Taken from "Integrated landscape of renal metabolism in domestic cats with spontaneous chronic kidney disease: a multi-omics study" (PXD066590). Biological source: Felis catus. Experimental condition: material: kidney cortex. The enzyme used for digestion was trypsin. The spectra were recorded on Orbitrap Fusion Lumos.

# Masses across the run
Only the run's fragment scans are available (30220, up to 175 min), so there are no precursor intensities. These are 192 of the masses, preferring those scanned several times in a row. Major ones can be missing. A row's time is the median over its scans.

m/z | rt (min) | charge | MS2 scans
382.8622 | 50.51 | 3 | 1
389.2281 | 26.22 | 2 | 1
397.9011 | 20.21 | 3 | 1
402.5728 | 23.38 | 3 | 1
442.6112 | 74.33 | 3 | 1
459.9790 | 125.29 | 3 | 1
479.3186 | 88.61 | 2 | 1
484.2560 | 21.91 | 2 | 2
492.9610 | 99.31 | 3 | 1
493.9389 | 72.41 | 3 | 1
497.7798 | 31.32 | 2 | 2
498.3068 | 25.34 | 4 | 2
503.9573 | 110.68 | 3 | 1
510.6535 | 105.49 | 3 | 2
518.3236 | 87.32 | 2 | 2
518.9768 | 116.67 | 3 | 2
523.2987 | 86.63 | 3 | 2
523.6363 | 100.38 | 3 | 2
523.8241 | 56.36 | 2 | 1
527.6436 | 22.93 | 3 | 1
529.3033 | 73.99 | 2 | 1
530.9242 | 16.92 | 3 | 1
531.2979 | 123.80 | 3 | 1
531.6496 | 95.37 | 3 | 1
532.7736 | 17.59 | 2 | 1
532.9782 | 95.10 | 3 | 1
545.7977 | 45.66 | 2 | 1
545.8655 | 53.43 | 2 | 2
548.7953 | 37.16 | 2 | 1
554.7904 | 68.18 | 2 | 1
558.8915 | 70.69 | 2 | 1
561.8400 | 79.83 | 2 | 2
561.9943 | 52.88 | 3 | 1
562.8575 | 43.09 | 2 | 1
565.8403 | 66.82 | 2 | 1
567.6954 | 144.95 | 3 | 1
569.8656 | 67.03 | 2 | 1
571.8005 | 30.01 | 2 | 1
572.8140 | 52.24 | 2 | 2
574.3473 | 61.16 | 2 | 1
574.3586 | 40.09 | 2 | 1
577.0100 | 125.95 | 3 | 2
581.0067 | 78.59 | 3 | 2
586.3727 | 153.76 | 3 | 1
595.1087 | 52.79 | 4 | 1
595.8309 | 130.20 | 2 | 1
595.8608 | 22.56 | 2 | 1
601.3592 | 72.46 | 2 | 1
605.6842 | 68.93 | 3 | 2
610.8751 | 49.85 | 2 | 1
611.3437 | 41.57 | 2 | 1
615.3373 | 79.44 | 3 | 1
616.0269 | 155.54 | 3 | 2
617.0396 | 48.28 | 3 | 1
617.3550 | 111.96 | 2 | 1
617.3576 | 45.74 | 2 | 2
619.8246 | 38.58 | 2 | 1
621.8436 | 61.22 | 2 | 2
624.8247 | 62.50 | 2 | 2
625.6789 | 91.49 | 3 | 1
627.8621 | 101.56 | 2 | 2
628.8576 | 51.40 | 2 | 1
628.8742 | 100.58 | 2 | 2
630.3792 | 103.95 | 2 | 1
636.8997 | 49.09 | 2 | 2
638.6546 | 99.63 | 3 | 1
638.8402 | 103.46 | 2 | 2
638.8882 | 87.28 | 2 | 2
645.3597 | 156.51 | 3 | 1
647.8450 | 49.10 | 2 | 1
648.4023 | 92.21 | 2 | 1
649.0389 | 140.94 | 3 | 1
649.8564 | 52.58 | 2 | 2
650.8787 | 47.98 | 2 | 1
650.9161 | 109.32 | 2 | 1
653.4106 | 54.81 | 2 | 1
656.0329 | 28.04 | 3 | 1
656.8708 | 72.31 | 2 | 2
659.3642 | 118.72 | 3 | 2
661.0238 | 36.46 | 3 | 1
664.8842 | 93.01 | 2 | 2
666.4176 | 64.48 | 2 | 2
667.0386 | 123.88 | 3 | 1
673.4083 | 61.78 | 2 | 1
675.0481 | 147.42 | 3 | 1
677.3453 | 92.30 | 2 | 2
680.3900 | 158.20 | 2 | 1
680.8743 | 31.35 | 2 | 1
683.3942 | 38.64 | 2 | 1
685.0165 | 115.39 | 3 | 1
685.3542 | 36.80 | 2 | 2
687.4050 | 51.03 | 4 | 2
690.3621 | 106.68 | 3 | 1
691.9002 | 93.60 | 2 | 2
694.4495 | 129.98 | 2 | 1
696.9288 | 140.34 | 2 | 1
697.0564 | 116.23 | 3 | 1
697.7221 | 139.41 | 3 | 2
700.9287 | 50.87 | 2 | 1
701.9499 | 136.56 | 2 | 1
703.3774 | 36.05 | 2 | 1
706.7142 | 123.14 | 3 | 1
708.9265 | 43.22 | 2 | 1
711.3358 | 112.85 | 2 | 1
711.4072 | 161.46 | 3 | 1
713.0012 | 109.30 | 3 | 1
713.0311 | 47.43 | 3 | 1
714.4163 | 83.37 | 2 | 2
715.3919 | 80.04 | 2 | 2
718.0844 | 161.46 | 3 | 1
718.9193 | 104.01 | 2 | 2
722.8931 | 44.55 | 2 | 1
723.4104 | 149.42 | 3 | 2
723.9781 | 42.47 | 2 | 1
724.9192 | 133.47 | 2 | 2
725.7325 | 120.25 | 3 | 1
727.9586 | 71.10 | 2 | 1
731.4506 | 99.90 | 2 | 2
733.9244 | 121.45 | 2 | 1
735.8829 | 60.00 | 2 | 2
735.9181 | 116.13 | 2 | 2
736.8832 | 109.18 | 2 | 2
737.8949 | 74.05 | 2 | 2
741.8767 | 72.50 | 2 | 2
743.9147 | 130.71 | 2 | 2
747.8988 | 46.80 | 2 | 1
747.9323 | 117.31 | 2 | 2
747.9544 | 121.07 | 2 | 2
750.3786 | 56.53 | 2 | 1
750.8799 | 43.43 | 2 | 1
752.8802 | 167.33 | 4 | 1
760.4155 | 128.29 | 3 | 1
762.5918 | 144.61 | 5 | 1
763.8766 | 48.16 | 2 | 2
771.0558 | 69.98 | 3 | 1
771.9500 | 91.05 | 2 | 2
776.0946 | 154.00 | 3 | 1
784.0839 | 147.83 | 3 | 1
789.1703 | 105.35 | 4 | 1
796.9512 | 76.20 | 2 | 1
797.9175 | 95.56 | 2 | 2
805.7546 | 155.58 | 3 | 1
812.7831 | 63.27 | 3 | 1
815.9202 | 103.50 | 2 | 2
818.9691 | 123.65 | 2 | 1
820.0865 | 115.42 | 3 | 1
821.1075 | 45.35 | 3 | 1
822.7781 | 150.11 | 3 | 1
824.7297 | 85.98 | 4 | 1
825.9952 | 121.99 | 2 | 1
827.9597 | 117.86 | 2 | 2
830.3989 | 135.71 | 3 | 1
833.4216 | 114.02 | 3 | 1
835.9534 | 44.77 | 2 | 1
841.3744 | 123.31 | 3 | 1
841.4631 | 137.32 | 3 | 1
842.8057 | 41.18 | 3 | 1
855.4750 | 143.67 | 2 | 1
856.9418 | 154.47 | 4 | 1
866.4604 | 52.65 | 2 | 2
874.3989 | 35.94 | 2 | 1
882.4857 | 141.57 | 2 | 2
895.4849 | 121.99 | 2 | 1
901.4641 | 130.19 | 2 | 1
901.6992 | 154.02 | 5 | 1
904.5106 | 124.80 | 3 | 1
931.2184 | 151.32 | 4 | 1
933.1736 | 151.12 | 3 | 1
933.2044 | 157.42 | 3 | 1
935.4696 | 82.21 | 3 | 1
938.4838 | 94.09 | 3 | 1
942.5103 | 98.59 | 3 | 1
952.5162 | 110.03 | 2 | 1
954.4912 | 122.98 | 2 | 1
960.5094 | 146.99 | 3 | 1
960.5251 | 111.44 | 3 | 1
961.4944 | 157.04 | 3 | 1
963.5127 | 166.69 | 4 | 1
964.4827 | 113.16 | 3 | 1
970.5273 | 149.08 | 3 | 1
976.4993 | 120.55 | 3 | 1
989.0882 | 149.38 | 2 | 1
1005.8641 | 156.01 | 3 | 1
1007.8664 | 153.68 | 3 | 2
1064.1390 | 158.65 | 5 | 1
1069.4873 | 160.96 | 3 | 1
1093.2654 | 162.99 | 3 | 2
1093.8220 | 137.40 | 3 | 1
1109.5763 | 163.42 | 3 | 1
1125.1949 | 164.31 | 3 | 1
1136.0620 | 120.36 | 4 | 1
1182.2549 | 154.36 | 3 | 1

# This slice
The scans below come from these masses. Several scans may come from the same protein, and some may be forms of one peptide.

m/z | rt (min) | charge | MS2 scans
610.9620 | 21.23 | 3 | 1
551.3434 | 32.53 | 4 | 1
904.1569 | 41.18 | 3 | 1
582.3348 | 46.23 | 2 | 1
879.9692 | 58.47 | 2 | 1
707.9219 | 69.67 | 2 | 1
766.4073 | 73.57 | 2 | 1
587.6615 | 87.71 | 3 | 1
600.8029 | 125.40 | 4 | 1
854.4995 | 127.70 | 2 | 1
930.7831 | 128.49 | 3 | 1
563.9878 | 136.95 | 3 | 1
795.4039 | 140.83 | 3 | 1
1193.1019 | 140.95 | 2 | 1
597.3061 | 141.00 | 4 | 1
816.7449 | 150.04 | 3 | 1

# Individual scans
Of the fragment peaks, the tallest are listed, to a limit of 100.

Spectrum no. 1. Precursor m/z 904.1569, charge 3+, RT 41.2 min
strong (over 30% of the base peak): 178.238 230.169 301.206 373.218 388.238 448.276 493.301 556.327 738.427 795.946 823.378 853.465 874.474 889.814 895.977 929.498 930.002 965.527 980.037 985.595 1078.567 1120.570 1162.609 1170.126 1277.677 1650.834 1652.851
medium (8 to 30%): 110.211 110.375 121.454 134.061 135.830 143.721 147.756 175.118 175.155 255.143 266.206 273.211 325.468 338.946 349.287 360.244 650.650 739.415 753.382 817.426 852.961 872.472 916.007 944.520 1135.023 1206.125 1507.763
Top hit: [+229.1629]-ASPAPEAPGPEK[+229.1629]PAAGAPAPDTPR
Probability correct: 90%
Protein: EGF-like domain-containing protein (SCARF2, A0ABI8A530)
Fragment ions:
| m/z | ion |
|---|---|
| 175.118 | y1+ |
| 373.218 | y3+ |
| 753.382 | y7+ |
| 1120.570 | y12+ |
| 739.415 | y13++ |
| 929.498 | y17++ |
| 301.206 | b1+ |
| 388.238 | b2+ |
| 556.327 | b4+ |
| 853.465 | b7+ |
| 795.946 | b12++ |
| 255.143 | y2-NH3+ |
| 273.211 | a1+ |
| 360.244 | a2+ |
| 738.427 | int PGPEK[+229.1629] |
| 230.169 | cleaved tag |
| 930.002 | y17++ isotope |

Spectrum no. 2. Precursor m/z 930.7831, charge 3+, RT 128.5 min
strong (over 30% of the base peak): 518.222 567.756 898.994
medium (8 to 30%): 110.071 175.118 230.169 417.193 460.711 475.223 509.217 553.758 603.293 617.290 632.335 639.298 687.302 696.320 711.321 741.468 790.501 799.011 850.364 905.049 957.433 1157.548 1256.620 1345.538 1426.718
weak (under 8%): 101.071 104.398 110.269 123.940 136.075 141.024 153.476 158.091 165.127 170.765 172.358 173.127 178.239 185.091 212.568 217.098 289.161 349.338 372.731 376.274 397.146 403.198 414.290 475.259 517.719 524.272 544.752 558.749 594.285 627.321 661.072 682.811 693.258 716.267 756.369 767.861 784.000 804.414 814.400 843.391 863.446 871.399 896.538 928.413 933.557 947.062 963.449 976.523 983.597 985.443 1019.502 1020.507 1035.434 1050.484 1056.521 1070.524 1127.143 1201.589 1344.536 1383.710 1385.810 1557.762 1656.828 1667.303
Top hit: [+229.1629]-YMN[+0.9840]GHSDVVMGLVSLNSESLHDR
Probability correct: 99%
Protein: Cystathionine gamma-lyase (CTH, A0ABI7Y2U1)
Fragment ions:
| m/z | ion |
|---|---|
| 175.118 | y1+ |
| 627.321 | y5+ |
| 843.391 | y7+ |
| 957.433 | y8+ |
| 1070.524 | y9+ |
| 1157.548 | y10+ |
| 1256.620 | y11+ |
| 1426.718 | y13+ |
| 1557.762 | y14+ |
| 1656.828 | y15+ |
| 524.272 | b2+ |
| 639.298 | b3+ |
| 696.320 | b4+ |
| 417.193 | b5++ |
| 460.711 | b6++ |
| 1035.434 | b7+ |
| 518.222 | b7++ |
| 567.756 | b8++ |
| 617.290 | b9++ |
| 682.811 | b10++ |
| 711.321 | b11++ |
| 767.861 | b12++ |
| 158.091 | y1-NH3+ |
| 509.217 | b7-H2O++ |
| 558.749 | b8-H2O++ |
| 397.146 | int N[+0.9840]GHS |
| 110.071 | immonium H |
| 136.075 | immonium Y |
| 230.169 | cleaved tag |

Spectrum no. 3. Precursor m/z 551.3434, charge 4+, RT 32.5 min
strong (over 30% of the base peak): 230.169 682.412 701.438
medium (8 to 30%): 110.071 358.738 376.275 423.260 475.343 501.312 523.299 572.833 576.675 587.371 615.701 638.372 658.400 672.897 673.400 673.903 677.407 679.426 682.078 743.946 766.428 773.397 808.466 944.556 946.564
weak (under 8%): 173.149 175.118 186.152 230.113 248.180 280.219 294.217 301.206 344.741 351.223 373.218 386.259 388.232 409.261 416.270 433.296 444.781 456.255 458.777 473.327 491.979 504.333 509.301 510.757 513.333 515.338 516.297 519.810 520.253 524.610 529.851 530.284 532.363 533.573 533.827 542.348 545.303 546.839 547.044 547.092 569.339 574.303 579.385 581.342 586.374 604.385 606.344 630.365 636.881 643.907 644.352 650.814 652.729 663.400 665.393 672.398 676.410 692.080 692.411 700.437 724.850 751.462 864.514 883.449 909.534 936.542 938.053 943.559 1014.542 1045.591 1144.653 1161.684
Top hit: [+229.1629]-K[+229.1629]EEAEVK[+229.1629]PEVK[+229.1629]
Probability correct: 99%
Protein: Eukaryotic translation initiation factor 3 subunit J (EIF3J, A0ABI8A955)
Fragment ions:
| m/z | ion |
|---|---|
| 376.275 | y1+ |
| 475.343 | y2+ |
| 604.385 | y3+ |
| 701.438 | y4+ |
| 351.223 | y4++ |
| 529.851 | y5++ |
| 579.385 | y6++ |
| 643.907 | y7++ |
| 679.426 | y8++ |
| 743.946 | y9++ |
| 808.466 | y10++ |
| 294.217 | b1++ |
| 358.738 | b2++ |
| 423.260 | b3++ |
| 458.777 | b4++ |
| 1045.591 | b5+ |
| 523.299 | b5++ |
| 1144.653 | b6+ |
| 572.833 | b6++ |
| 751.462 | b7++ |
| 501.312 | b7+++ |
| 864.514 | b9++ |
| 576.675 | b9+++ |
| 586.374 | y3-H2O+ |
| 546.839 | p-H2O++++ |
| 230.169 | cleaved tag |
| 547.092 | p-H2O++++ isotope |

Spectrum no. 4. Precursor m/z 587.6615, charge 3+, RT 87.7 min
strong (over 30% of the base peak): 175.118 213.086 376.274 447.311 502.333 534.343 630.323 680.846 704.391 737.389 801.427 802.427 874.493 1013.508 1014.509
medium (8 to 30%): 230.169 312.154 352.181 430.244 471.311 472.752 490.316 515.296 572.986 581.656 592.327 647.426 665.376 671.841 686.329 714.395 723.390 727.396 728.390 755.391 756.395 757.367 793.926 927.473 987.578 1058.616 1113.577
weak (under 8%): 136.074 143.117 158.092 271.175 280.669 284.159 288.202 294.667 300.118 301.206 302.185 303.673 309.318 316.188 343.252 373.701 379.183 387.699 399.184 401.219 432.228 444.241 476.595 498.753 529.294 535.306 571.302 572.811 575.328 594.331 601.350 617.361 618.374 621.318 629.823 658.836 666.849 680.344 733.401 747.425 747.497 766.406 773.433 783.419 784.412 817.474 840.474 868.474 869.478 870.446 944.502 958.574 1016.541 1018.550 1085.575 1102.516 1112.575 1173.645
Top hit: [+229.1629]-SDRDALGISDTLIR
Probability correct: 99%
Protein: Cystathionine gamma-lyase (CTH, A0ABI7Y2U1)
Fragment ions:
| m/z | ion |
|---|---|
| 175.118 | y1+ |
| 288.202 | y2+ |
| 502.333 | y4+ |
| 617.361 | y5+ |
| 704.391 | y6+ |
| 817.474 | y7+ |
| 874.493 | y8+ |
| 987.578 | y9+ |
| 1058.616 | y10+ |
| 1173.645 | y11+ |
| 665.376 | y12++ |
| 432.228 | b2+ |
| 294.667 | b3++ |
| 352.181 | b4++ |
| 387.699 | b5++ |
| 444.241 | b6++ |
| 944.502 | b7+ |
| 472.752 | b7++ |
| 529.294 | b8++ |
| 572.811 | b9++ |
| 630.323 | b10++ |
| 680.846 | b11++ |
| 737.389 | b12++ |
| 793.926 | b13++ |
| 158.092 | y1-NH3+ |
| 271.175 | y2-NH3+ |
| 571.302 | b3-NH3+ |
| 686.329 | b4-NH3+ |
| 757.367 | b5-NH3+ |
| 379.183 | b5-NH3++ |
| 870.446 | b6-NH3+ |
| 927.473 | b7-NH3+ |
| 621.318 | b10-H2O++ |
| 671.841 | b11-H2O++ |
| 581.656 | p-H2O+++ |
| 230.169 | cleaved tag |

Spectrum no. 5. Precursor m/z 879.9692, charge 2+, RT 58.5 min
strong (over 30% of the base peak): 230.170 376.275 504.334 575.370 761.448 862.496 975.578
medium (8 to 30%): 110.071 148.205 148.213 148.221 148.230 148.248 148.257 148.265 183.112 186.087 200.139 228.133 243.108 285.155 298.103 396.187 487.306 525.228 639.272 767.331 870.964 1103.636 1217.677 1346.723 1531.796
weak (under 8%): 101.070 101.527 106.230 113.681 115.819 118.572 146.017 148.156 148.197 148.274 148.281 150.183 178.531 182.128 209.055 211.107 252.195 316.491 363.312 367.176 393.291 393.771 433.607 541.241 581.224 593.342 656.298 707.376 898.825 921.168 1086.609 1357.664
Top hit: QVGQENQLTWAQK[+229.1629]
Probability correct: 99%
Protein: maleylacetoacetate isomerase (GSTZ1, A0ABI7ZNH4)
Fragment ions:
| m/z | ion |
|---|---|
| 376.275 | y1+ |
| 504.334 | y2+ |
| 575.370 | y3+ |
| 761.448 | y4+ |
| 862.496 | y5+ |
| 975.578 | y6+ |
| 1103.636 | y7+ |
| 1217.677 | y8+ |
| 1346.723 | y9+ |
| 1531.796 | y11+ |
| 228.133 | b2+ |
| 285.155 | b3+ |
| 656.298 | b6+ |
| 487.306 | y2-NH3+ |
| 1086.609 | y7-NH3+ |
| 211.107 | b2-NH3+ |
| 396.187 | b4-NH3+ |
| 525.228 | b5-NH3+ |
| 639.272 | b6-NH3+ |
| 767.331 | b7-NH3+ |
| 101.070 | a1+ |
| 200.139 | a2+ |
| 870.964 | p-H2O++ |
| 186.087 | int GQ |
| 243.108 | int NQ |
| 230.170 | cleaved tag |

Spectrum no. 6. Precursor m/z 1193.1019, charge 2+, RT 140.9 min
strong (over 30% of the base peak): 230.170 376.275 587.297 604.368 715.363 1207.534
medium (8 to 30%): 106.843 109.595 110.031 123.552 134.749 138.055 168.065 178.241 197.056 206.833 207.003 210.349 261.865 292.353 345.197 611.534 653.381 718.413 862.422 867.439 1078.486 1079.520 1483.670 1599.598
Top hit: [+229.1629]-DGGQQFSEEFQALNPMK[+229.1629] at M+1
Probability correct: 99%
Protein: maleylacetoacetate isomerase (GSTZ1, A0ABI7ZNH4)
Fragment ions:
| m/z | ion |
|---|---|
| 376.275 | y1+ |
| 604.368 | y3+ |
| 718.413 | y4+ |
| 345.197 | b1+ |
| 587.297 | b4+ |
| 715.363 | b5+ |
| 862.422 | b6+ |
| 1078.486 | b8+ |
| 1207.534 | b9+ |
| 230.170 | cleaved tag |

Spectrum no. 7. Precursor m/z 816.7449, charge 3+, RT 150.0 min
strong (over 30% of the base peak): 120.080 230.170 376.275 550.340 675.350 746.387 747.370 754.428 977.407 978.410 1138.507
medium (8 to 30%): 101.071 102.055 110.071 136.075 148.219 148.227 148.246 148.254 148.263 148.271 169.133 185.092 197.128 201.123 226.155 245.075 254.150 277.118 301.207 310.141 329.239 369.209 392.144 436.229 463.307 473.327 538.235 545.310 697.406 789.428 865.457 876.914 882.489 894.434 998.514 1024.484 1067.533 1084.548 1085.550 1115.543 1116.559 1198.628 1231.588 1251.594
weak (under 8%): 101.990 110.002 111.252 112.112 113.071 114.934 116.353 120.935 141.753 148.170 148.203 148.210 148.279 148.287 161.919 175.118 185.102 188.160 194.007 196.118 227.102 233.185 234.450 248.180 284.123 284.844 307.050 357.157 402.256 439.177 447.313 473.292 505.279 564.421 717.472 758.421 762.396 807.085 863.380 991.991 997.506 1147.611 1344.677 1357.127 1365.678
Top hit: [+229.1629]-VSESDFEDLLSDQGFSSK[+229.1629]
Probability correct: 99%
Protein: Cyclin G associated kinase (GAK, A0ABI7VUM1)
Fragment ions:
| m/z | ion |
|---|---|
| 376.275 | y1+ |
| 463.307 | y2+ |
| 550.340 | y3+ |
| 697.406 | y4+ |
| 754.428 | y5+ |
| 882.489 | y6+ |
| 997.506 | y7+ |
| 1084.548 | y8+ |
| 329.239 | b1+ |
| 545.310 | b3+ |
| 747.370 | b5+ |
| 894.434 | b6+ |
| 1138.507 | b8+ |
| 1251.594 | b9+ |
| 369.209 | y5-NH3++ |
| 865.457 | y6-NH3+ |
| 392.144 | int DFE |
| 101.071 | immonium Q |
| 102.055 | immonium E |
| 120.080 | immonium F |
| 230.170 | cleaved tag |
| 998.514 | y7+ isotope |
| 1085.550 | y8+ isotope |

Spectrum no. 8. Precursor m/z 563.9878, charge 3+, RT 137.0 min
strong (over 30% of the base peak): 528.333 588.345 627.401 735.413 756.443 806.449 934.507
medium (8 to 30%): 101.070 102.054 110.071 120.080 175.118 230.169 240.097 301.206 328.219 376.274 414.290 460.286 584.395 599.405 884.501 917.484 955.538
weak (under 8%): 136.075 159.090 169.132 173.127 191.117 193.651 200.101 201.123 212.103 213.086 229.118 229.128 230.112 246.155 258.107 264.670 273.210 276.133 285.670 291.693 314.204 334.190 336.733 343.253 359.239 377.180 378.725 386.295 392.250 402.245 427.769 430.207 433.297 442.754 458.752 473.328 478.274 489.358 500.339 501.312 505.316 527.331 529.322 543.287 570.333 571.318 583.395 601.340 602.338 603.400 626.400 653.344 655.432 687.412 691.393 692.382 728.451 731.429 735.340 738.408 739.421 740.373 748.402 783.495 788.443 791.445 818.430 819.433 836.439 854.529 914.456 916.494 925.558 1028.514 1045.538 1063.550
Top hit: [+229.1629]-AINVEQAFQTIAR
Probability correct: 99%
Protein: Ras-related protein Rab-7a (RAB7A, A0ABI7WWQ7)
Fragment ions:
| m/z | ion |
|---|---|
| 175.118 | y1+ |
| 246.155 | y2+ |
| 359.239 | y3+ |
| 460.286 | y4+ |
| 588.345 | y5+ |
| 735.413 | y6+ |
| 806.449 | y7+ |
| 934.507 | y8+ |
| 1063.550 | y9+ |
| 301.206 | b1+ |
| 414.290 | b2+ |
| 528.333 | b3+ |
| 627.401 | b4+ |
| 756.443 | b5+ |
| 884.501 | b6+ |
| 955.538 | b7+ |
| 229.128 | y2-NH3+ |
| 570.333 | y5-H2O+ |
| 571.318 | y5-NH3+ |
| 285.670 | y5-H2O++ |
| 788.443 | y7-H2O+ |
| 916.494 | y8-H2O+ |
| 917.484 | y8-NH3+ |
| 458.752 | y8-H2O++ |
| 1045.538 | y9-H2O+ |
| 739.421 | b5-NH3+ |
| 273.210 | a1+ |
| 386.295 | a2+ |
| 500.339 | a3+ |
| 599.405 | a4+ |
| 728.451 | a5+ |
| 200.101 | int QA |
| 201.123 | int VE-CO |
| 212.103 | int QT-H2O |
| 229.118 | int VE |
| 230.112 | int QT |
| 240.097 | int EQ-H2O |
| 258.107 | int EQ |
| 276.133 | int FQ |
| 377.180 | int FQT |
| 101.070 | immonium Q |
| 102.054 | immonium E |
| 120.080 | immonium F |
| 230.169 | cleaved tag |

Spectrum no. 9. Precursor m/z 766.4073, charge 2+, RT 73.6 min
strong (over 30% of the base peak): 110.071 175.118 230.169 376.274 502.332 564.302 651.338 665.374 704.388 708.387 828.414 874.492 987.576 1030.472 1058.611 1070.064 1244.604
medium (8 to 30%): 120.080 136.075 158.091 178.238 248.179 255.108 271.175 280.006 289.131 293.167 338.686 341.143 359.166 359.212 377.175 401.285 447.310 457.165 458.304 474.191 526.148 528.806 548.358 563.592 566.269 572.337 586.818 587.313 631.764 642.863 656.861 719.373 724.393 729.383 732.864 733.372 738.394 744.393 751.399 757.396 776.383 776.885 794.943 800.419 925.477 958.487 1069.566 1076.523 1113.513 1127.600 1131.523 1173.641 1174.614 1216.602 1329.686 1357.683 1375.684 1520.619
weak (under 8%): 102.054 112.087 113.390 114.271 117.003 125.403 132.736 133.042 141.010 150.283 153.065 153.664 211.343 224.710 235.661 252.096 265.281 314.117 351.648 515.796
Against scan 4, this peptide measures about 229.16 Da lighter. Recurring here: that scan's y1+, y4+, y6+, y8+, y9+, y10+, y11+ and y12++. Shifted by that mass, divided by the ion's charge: that scan's b11++ to 566.269.
Top hit: SDRDALGISDTLIR
Probability correct: 99%
Protein: Cystathionine gamma-lyase (CTH, A0ABI7Y2U1)
Fragment ions:
| m/z | ion |
|---|---|
| 175.118 | y1+ |
| 401.285 | y3+ |
| 502.332 | y4+ |
| 704.388 | y6+ |
| 874.492 | y8+ |
| 987.576 | y9+ |
| 1058.611 | y10+ |
| 1173.641 | y11+ |
| 665.374 | y12++ |
| 359.166 | b3+ |
| 474.191 | b4+ |
| 828.414 | b8+ |
| 1030.472 | b10+ |
| 1131.523 | b11+ |
| 566.269 | b11++ |
| 1244.604 | b12+ |
| 1357.683 | b13+ |
| 158.091 | y1-NH3+ |
| 271.175 | y2-NH3+ |
| 656.861 | y12-NH3++ |
| 457.165 | b4-NH3+ |
| 1113.513 | b11-H2O+ |
| 800.419 | a8+ |
| 1216.602 | a12+ |
| 1329.686 | a13+ |
| 757.396 | p-H2O++ |
| 112.087 | immonium R-NH3 |

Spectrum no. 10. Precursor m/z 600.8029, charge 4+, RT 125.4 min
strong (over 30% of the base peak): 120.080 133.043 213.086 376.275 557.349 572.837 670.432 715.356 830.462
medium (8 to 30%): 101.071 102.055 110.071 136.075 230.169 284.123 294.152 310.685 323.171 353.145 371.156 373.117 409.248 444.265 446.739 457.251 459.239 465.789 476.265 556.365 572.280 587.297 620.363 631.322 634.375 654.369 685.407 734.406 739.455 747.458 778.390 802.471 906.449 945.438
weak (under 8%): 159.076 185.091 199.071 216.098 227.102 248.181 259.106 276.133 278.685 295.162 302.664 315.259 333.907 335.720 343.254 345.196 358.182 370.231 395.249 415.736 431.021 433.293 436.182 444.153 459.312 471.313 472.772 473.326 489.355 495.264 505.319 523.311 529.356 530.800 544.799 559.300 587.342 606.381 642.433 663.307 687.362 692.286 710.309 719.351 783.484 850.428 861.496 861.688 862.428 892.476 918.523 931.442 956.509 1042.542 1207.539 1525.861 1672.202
Top hit: [+229.1629]-DGGQQFSEEFQALNPM[+15.9949]K[+229.1629]
Probability correct: 99%
Protein: maleylacetoacetate isomerase (GSTZ1, A0ABI7ZNH4)
Fragment ions:
| m/z | ion |
|---|---|
| 376.275 | y1+ |
| 523.311 | y2+ |
| 620.363 | y3+ |
| 310.685 | y3++ |
| 734.406 | y4+ |
| 918.523 | y6+ |
| 345.196 | b1+ |
| 459.239 | b3+ |
| 587.297 | b4+ |
| 715.356 | b5+ |
| 862.428 | b6+ |
| 1207.539 | b9+ |
| 459.312 | y2-CH4SO+ |
| 556.365 | y3-CH4SO+ |
| 278.685 | y3-CH4SO++ |
| 830.462 | y5-NH3+ |
| 415.736 | y5-NH3++ |
| 931.442 | b7-H2O+ |
| 559.300 | a4+ |
| 687.362 | a5+ |
| 101.071 | immonium Q |
| 102.055 | immonium E |
| 120.080 | immonium F |
| 230.169 | cleaved tag |

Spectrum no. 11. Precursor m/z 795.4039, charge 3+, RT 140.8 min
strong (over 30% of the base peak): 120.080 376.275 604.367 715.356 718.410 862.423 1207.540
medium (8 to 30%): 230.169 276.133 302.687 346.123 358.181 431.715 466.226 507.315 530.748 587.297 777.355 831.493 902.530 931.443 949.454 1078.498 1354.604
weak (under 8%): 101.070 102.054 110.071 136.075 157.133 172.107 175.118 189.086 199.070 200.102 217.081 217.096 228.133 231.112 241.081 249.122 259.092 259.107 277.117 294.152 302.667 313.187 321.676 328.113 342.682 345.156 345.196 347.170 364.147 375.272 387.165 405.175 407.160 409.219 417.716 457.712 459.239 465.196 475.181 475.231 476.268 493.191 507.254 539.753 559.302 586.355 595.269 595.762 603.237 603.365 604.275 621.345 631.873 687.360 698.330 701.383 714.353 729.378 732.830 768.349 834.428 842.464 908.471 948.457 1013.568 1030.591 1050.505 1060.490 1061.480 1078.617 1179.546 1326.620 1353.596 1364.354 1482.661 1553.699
Compared with scan 10, this peptide measures about 15.99 Da lighter. The peaks in common include that scan's b1+, b3+, b4+, b5+, b6+, b9+ and y1+. Moved by the same mass, divided by the ion's charge: that scan's y2+ to 507.315, y3+ to 604.367, y3++ to 302.687, y4+ to 718.410, y6+ to 902.530.
Top hit: [+229.1629]-DGGQQFSEEFQALNPMK[+229.1629]
Probability correct: 99%
Protein: maleylacetoacetate isomerase (GSTZ1, A0ABI7ZNH4)
Fragment ions:
| m/z | ion |
|---|---|
| 376.275 | y1+ |
| 507.315 | y2+ |
| 604.367 | y3+ |
| 302.687 | y3++ |
| 718.410 | y4+ |
| 831.493 | y5+ |
| 902.530 | y6+ |
| 1030.591 | y7+ |
| 345.196 | b1+ |
| 459.239 | b3+ |
| 587.297 | b4+ |
| 715.356 | b5+ |
| 862.423 | b6+ |
| 949.454 | b7+ |
| 1078.498 | b8+ |
| 1207.540 | b9+ |
| 1354.604 | b10+ |
| 1482.661 | b11+ |
| 1553.699 | b12+ |
| 586.355 | y3-H2O+ |
| 701.383 | y4-NH3+ |
| 1013.568 | y7-NH3+ |
| 698.330 | b5-NH3+ |
| 931.443 | b7-H2O+ |
| 1060.490 | b8-H2O+ |
| 1061.480 | b8-NH3+ |
| 559.302 | a4+ |
| 687.360 | a5+ |
| 834.428 | a6+ |
| 1050.505 | a8+ |
| 1179.546 | a9+ |
| 1326.620 | a10+ |
| 172.107 | int QA-CO |
| 189.086 | int SE-CO |
| 199.070 | int SE-H2O |
| 200.102 | int QA |
| 217.081 | int SE |
| 228.133 | int LN |
| 241.081 | int EE-H2O |
| 249.122 | int EF-CO |
| 259.092 | int EE |
| 259.107 | int EF-H2O |
| 276.133 | int QF |
| 277.117 | int EF |
| 313.187 | int QAL |
| 328.113 | int SEE-H2O |
| 346.123 | int SEE |
| 347.170 | int FQA |
| 364.147 | int FSE |
| 387.165 | int EFQ-H2O |
| 405.175 | int EFQ |
| 493.191 | int FSEE |
| 101.070 | immonium Q |
| 102.054 | immonium E |
| 120.080 | immonium F |
| 230.169 | cleaved tag |

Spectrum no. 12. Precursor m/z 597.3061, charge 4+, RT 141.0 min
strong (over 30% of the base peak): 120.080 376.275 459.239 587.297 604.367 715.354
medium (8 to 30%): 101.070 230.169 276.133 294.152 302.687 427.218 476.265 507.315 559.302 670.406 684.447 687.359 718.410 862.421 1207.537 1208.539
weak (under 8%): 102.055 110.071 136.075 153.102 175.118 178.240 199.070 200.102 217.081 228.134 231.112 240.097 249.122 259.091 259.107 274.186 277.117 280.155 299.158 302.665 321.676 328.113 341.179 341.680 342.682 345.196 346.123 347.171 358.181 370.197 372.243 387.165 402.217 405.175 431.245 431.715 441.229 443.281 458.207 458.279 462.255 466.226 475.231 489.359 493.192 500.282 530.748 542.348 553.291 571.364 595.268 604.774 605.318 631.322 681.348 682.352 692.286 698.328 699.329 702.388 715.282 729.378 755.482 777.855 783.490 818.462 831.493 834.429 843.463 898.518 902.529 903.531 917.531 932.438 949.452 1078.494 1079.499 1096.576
Top hit: [+229.1629]-DGGQQFSEEFQALNPMK[+229.1629] at M+2
Probability correct: 99%
Protein: maleylacetoacetate isomerase (GSTZ1, A0ABI7ZNH4)
Fragment ions:
| m/z | ion |
|---|---|
| 376.275 | y1+ |
| 507.315 | y2+ |
| 604.367 | y3+ |
| 302.687 | y3++ |
| 718.410 | y4+ |
| 831.493 | y5+ |
| 902.529 | y6+ |
| 345.196 | b1+ |
| 402.217 | b2+ |
| 459.239 | b3+ |
| 587.297 | b4+ |
| 715.354 | b5+ |
| 862.421 | b6+ |
| 949.452 | b7+ |
| 1078.494 | b8+ |
| 1207.537 | b9+ |
| 441.229 | b3-H2O+ |
| 698.328 | b5-NH3+ |
| 431.245 | a3+ |
| 559.302 | a4+ |
| 687.359 | a5+ |
| 834.429 | a6+ |
| 199.070 | int SE-H2O |
| 200.102 | int QA |
| 217.081 | int SE |
| 228.134 | int LN |
| 249.122 | int EF-CO |
| 259.091 | int EE |
| 259.107 | int EF-H2O |
| 276.133 | int QF |
| 277.117 | int EF |
| 328.113 | int SEE-H2O |
| 346.123 | int SEE |
| 347.171 | int FQA |
| 387.165 | int EFQ-H2O |
| 405.175 | int EFQ |
| 493.192 | int FSEE |
| 101.070 | immonium Q |
| 102.055 | immonium E |
| 120.080 | immonium F |
| 230.169 | cleaved tag |
| 699.329 | b5-NH3+ isotope |
| 903.531 | y6+ isotope |
| 1079.499 | b8+ isotope |
| 1208.539 | b9+ isotope |

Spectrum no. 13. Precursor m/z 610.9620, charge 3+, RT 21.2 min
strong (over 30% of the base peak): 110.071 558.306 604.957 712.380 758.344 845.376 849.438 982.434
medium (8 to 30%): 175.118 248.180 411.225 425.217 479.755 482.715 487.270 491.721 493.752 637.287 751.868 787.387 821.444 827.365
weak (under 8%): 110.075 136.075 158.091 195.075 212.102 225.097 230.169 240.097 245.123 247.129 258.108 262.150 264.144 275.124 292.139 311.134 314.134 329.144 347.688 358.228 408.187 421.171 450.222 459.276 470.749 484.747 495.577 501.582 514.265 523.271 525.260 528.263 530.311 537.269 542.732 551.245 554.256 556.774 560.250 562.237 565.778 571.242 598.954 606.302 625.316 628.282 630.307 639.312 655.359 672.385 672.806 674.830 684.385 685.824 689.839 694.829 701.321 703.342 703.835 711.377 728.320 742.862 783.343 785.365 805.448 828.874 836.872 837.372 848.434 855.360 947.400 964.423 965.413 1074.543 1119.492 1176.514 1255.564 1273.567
Top hit: [+229.1629]-QEAPGHHSGFEYSR
Probability correct: 99%
Protein: Cystathionine gamma-lyase (CTH, A0ABI7Y2U1)
Fragment ions:
| m/z | ion |
|---|---|
| 175.118 | y1+ |
| 262.150 | y2+ |
| 425.217 | y3+ |
| 554.256 | y4+ |
| 701.321 | y5+ |
| 758.344 | y6+ |
| 845.376 | y7+ |
| 982.434 | y8+ |
| 491.721 | y8++ |
| 1119.492 | y9+ |
| 560.250 | y9++ |
| 1176.514 | y10+ |
| 1273.567 | y11+ |
| 637.287 | y11++ |
| 672.806 | y12++ |
| 358.228 | b1+ |
| 487.270 | b2+ |
| 558.306 | b3+ |
| 655.359 | b4+ |
| 712.380 | b5+ |
| 849.438 | b6+ |
| 493.752 | b7++ |
| 537.269 | b8++ |
| 565.778 | b9++ |
| 639.312 | b10++ |
| 703.835 | b11++ |
| 785.365 | b12++ |
| 828.874 | b13++ |
| 158.091 | y1-NH3+ |
| 245.123 | y2-NH3+ |
| 408.187 | y3-NH3+ |
| 827.365 | y7-H2O+ |
| 964.423 | y8-H2O+ |
| 965.413 | y8-NH3+ |
| 482.715 | y8-H2O++ |
| 551.245 | y9-H2O++ |
| 1255.564 | y11-H2O+ |
| 628.282 | y11-H2O++ |
| 728.320 | y13-H2O++ |
| 484.747 | b7-H2O++ |
| 528.263 | b8-H2O++ |
| 556.774 | b9-H2O++ |
| 630.307 | b10-H2O++ |
| 694.829 | b11-H2O++ |
| 459.276 | a2+ |
| 530.311 | a3+ |
| 684.385 | a5+ |
| 821.444 | a6+ |
| 604.957 | p-H2O+++ |
| 225.097 | int HS |
| 247.129 | int HH-CO |
| 275.124 | int HH |
| 292.139 | int PGH |
| 421.171 | int SGFE |
| 110.071 | immonium H |
| 136.075 | immonium Y |
| 230.169 | cleaved tag |

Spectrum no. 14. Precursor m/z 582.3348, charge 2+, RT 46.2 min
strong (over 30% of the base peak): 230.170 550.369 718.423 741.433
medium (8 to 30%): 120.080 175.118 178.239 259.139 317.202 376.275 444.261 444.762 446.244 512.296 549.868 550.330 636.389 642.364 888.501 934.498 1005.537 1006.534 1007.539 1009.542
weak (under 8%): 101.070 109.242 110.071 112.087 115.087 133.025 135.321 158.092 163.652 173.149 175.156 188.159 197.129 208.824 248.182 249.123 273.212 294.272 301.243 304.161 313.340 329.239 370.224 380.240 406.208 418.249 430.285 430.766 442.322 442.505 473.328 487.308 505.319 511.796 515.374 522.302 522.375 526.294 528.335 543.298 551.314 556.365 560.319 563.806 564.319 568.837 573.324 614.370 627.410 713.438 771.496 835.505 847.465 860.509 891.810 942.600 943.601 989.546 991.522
Top hit: [+229.1629]-SEPVVFTR
Probability correct: 99%
Protein: Family with sequence similarity 114 member A2 (FAM114A2, A0ABI7X1I5)
Fragment ions:
| m/z | ion |
|---|---|
| 175.118 | y1+ |
| 522.302 | y4+ |
| 718.423 | y6+ |
| 847.465 | y7+ |
| 317.202 | b1+ |
| 446.244 | b2+ |
| 543.298 | b3+ |
| 642.364 | b4+ |
| 741.433 | b5+ |
| 888.501 | b6+ |
| 989.546 | b7+ |
| 158.092 | y1-NH3+ |
| 259.139 | y2-NH3+ |
| 406.208 | y3-NH3+ |
| 418.249 | a2+ |
| 614.370 | a4+ |
| 713.438 | a5+ |
| 860.509 | a6+ |
| 573.324 | p-H2O++ |
| 112.087 | immonium R-NH3 |
| 120.080 | immonium F |
| 230.170 | cleaved tag |

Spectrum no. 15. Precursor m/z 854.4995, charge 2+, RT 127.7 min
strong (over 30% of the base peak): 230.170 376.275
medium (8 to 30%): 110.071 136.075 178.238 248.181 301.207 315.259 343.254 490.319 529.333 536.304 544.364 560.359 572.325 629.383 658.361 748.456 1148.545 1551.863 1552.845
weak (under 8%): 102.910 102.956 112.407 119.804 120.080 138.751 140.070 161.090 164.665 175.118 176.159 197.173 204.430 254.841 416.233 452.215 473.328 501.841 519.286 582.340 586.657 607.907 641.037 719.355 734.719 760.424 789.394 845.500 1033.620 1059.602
Top hit: [+229.1629]-ALSQMTVVLC[+57.0215]K[+229.1629]
Probability correct: 99%
Protein: Family with sequence similarity 114 member A2 (FAM114A2, A0ABI7X1I5)
Fragment ions:
| m/z | ion |
|---|---|
| 376.275 | y1+ |
| 536.304 | y2+ |
| 748.456 | y4+ |
| 301.207 | b1+ |
| 629.383 | b4+ |
| 760.424 | b5+ |
| 1059.602 | b8+ |
| 519.286 | y2-NH3+ |
| 473.328 | a3+ |
| 845.500 | p-H2O++ |
| 230.170 | cleaved tag |

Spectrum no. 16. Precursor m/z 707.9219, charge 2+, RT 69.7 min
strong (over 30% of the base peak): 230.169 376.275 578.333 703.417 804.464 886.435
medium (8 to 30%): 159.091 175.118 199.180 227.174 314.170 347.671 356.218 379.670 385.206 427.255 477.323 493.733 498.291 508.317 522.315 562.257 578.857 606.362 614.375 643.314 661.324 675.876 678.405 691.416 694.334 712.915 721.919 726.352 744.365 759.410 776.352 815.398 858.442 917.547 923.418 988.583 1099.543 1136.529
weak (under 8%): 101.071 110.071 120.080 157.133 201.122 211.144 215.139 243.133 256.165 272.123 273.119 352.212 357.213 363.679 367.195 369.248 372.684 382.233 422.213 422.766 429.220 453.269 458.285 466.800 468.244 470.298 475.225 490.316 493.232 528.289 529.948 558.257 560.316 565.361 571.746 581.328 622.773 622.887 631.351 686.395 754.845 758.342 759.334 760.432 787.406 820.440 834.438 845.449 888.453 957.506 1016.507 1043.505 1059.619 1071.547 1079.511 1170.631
Top hit: LLEAAITPETK[+229.1629]
Probability correct: 99%
Protein: Cystathionine gamma-lyase (CTH, A0ABI7Y2U1)
Fragment ions:
| m/z | ion |
|---|---|
| 376.275 | y1+ |
| 477.323 | y2+ |
| 606.362 | y3+ |
| 703.417 | y4+ |
| 804.464 | y5+ |
| 917.547 | y6+ |
| 988.583 | y7+ |
| 1059.619 | y8+ |
| 227.174 | b2+ |
| 356.218 | b3+ |
| 427.255 | b4+ |
| 498.291 | b5+ |
| 686.395 | y4-NH3+ |
| 199.180 | a2+ |
| 470.298 | a5+ |
| 256.165 | int AAI |
| 272.123 | int EAA |
| 314.170 | int LEA |
| 357.213 | int AAIT |
| 385.206 | int LEAA |
| 230.169 | cleaved tag |

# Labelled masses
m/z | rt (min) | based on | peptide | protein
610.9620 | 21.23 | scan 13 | [+229.1629]-QEAPGHHSGFEYSR | CTH
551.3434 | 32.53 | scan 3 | [+229.1629]-K[+229.1629]EEAEVK[+229.1629]PEVK[+229.1629] | EIF3J
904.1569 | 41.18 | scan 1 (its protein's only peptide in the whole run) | [+229.1629]-ASPAPEAPGPEK[+229.1629]PAAGAPAPDTPR | SCARF2 (rests on one peptide)
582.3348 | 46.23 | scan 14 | [+229.1629]-SEPVVFTR | FAM114A2
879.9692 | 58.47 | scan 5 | QVGQENQLTWAQK[+229.1629] | GSTZ1
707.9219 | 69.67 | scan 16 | LLEAAITPETK[+229.1629] | CTH
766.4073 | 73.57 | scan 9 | SDRDALGISDTLIR | CTH
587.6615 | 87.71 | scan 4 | [+229.1629]-SDRDALGISDTLIR | CTH
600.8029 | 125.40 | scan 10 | [+229.1629]-DGGQQFSEEFQALNPM[+15.9949]K[+229.1629] | GSTZ1
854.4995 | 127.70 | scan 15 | [+229.1629]-ALSQMTVVLC[+57.0215]K[+229.1629] | FAM114A2
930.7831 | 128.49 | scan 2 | [+229.1629]-YMN[+0.9840]GHSDVVMGLVSLNSESLHDR | CTH
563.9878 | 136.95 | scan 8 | [+229.1629]-AINVEQAFQTIAR | RAB7A
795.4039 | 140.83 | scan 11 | [+229.1629]-DGGQQFSEEFQALNPMK[+229.1629] | GSTZ1
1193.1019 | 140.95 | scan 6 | [+229.1629]-DGGQQFSEEFQALNPMK[+229.1629] at M+1 | GSTZ1
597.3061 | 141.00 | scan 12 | [+229.1629]-DGGQQFSEEFQALNPMK[+229.1629] at M+2 | GSTZ1
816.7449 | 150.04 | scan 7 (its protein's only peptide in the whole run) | [+229.1629]-VSESDFEDLLSDQGFSSK[+229.1629] | GAK (rests on one peptide)

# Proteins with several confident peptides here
- Scans 2, 4, 9, 13 and 16: 4 peptides of Cystathionine gamma-lyase (CTH, A0ABI7Y2U1). These scans cover residues 49-62, 142-152, 213-235 and 362-375 of its 405 residues.
- Scans 5, 6, 10, 11 and 12: 2 peptides of maleylacetoacetate isomerase (GSTZ1, A0ABI7ZNH4). These scans cover residues 42-58 and 122-134 of its 217 residues.
- Scans 14 and 15: 2 peptides of Family with sequence similarity 114 member A2 (FAM114A2, A0ABI7X1I5). These scans cover residues 111-118 and 491-501 of its 569 residues.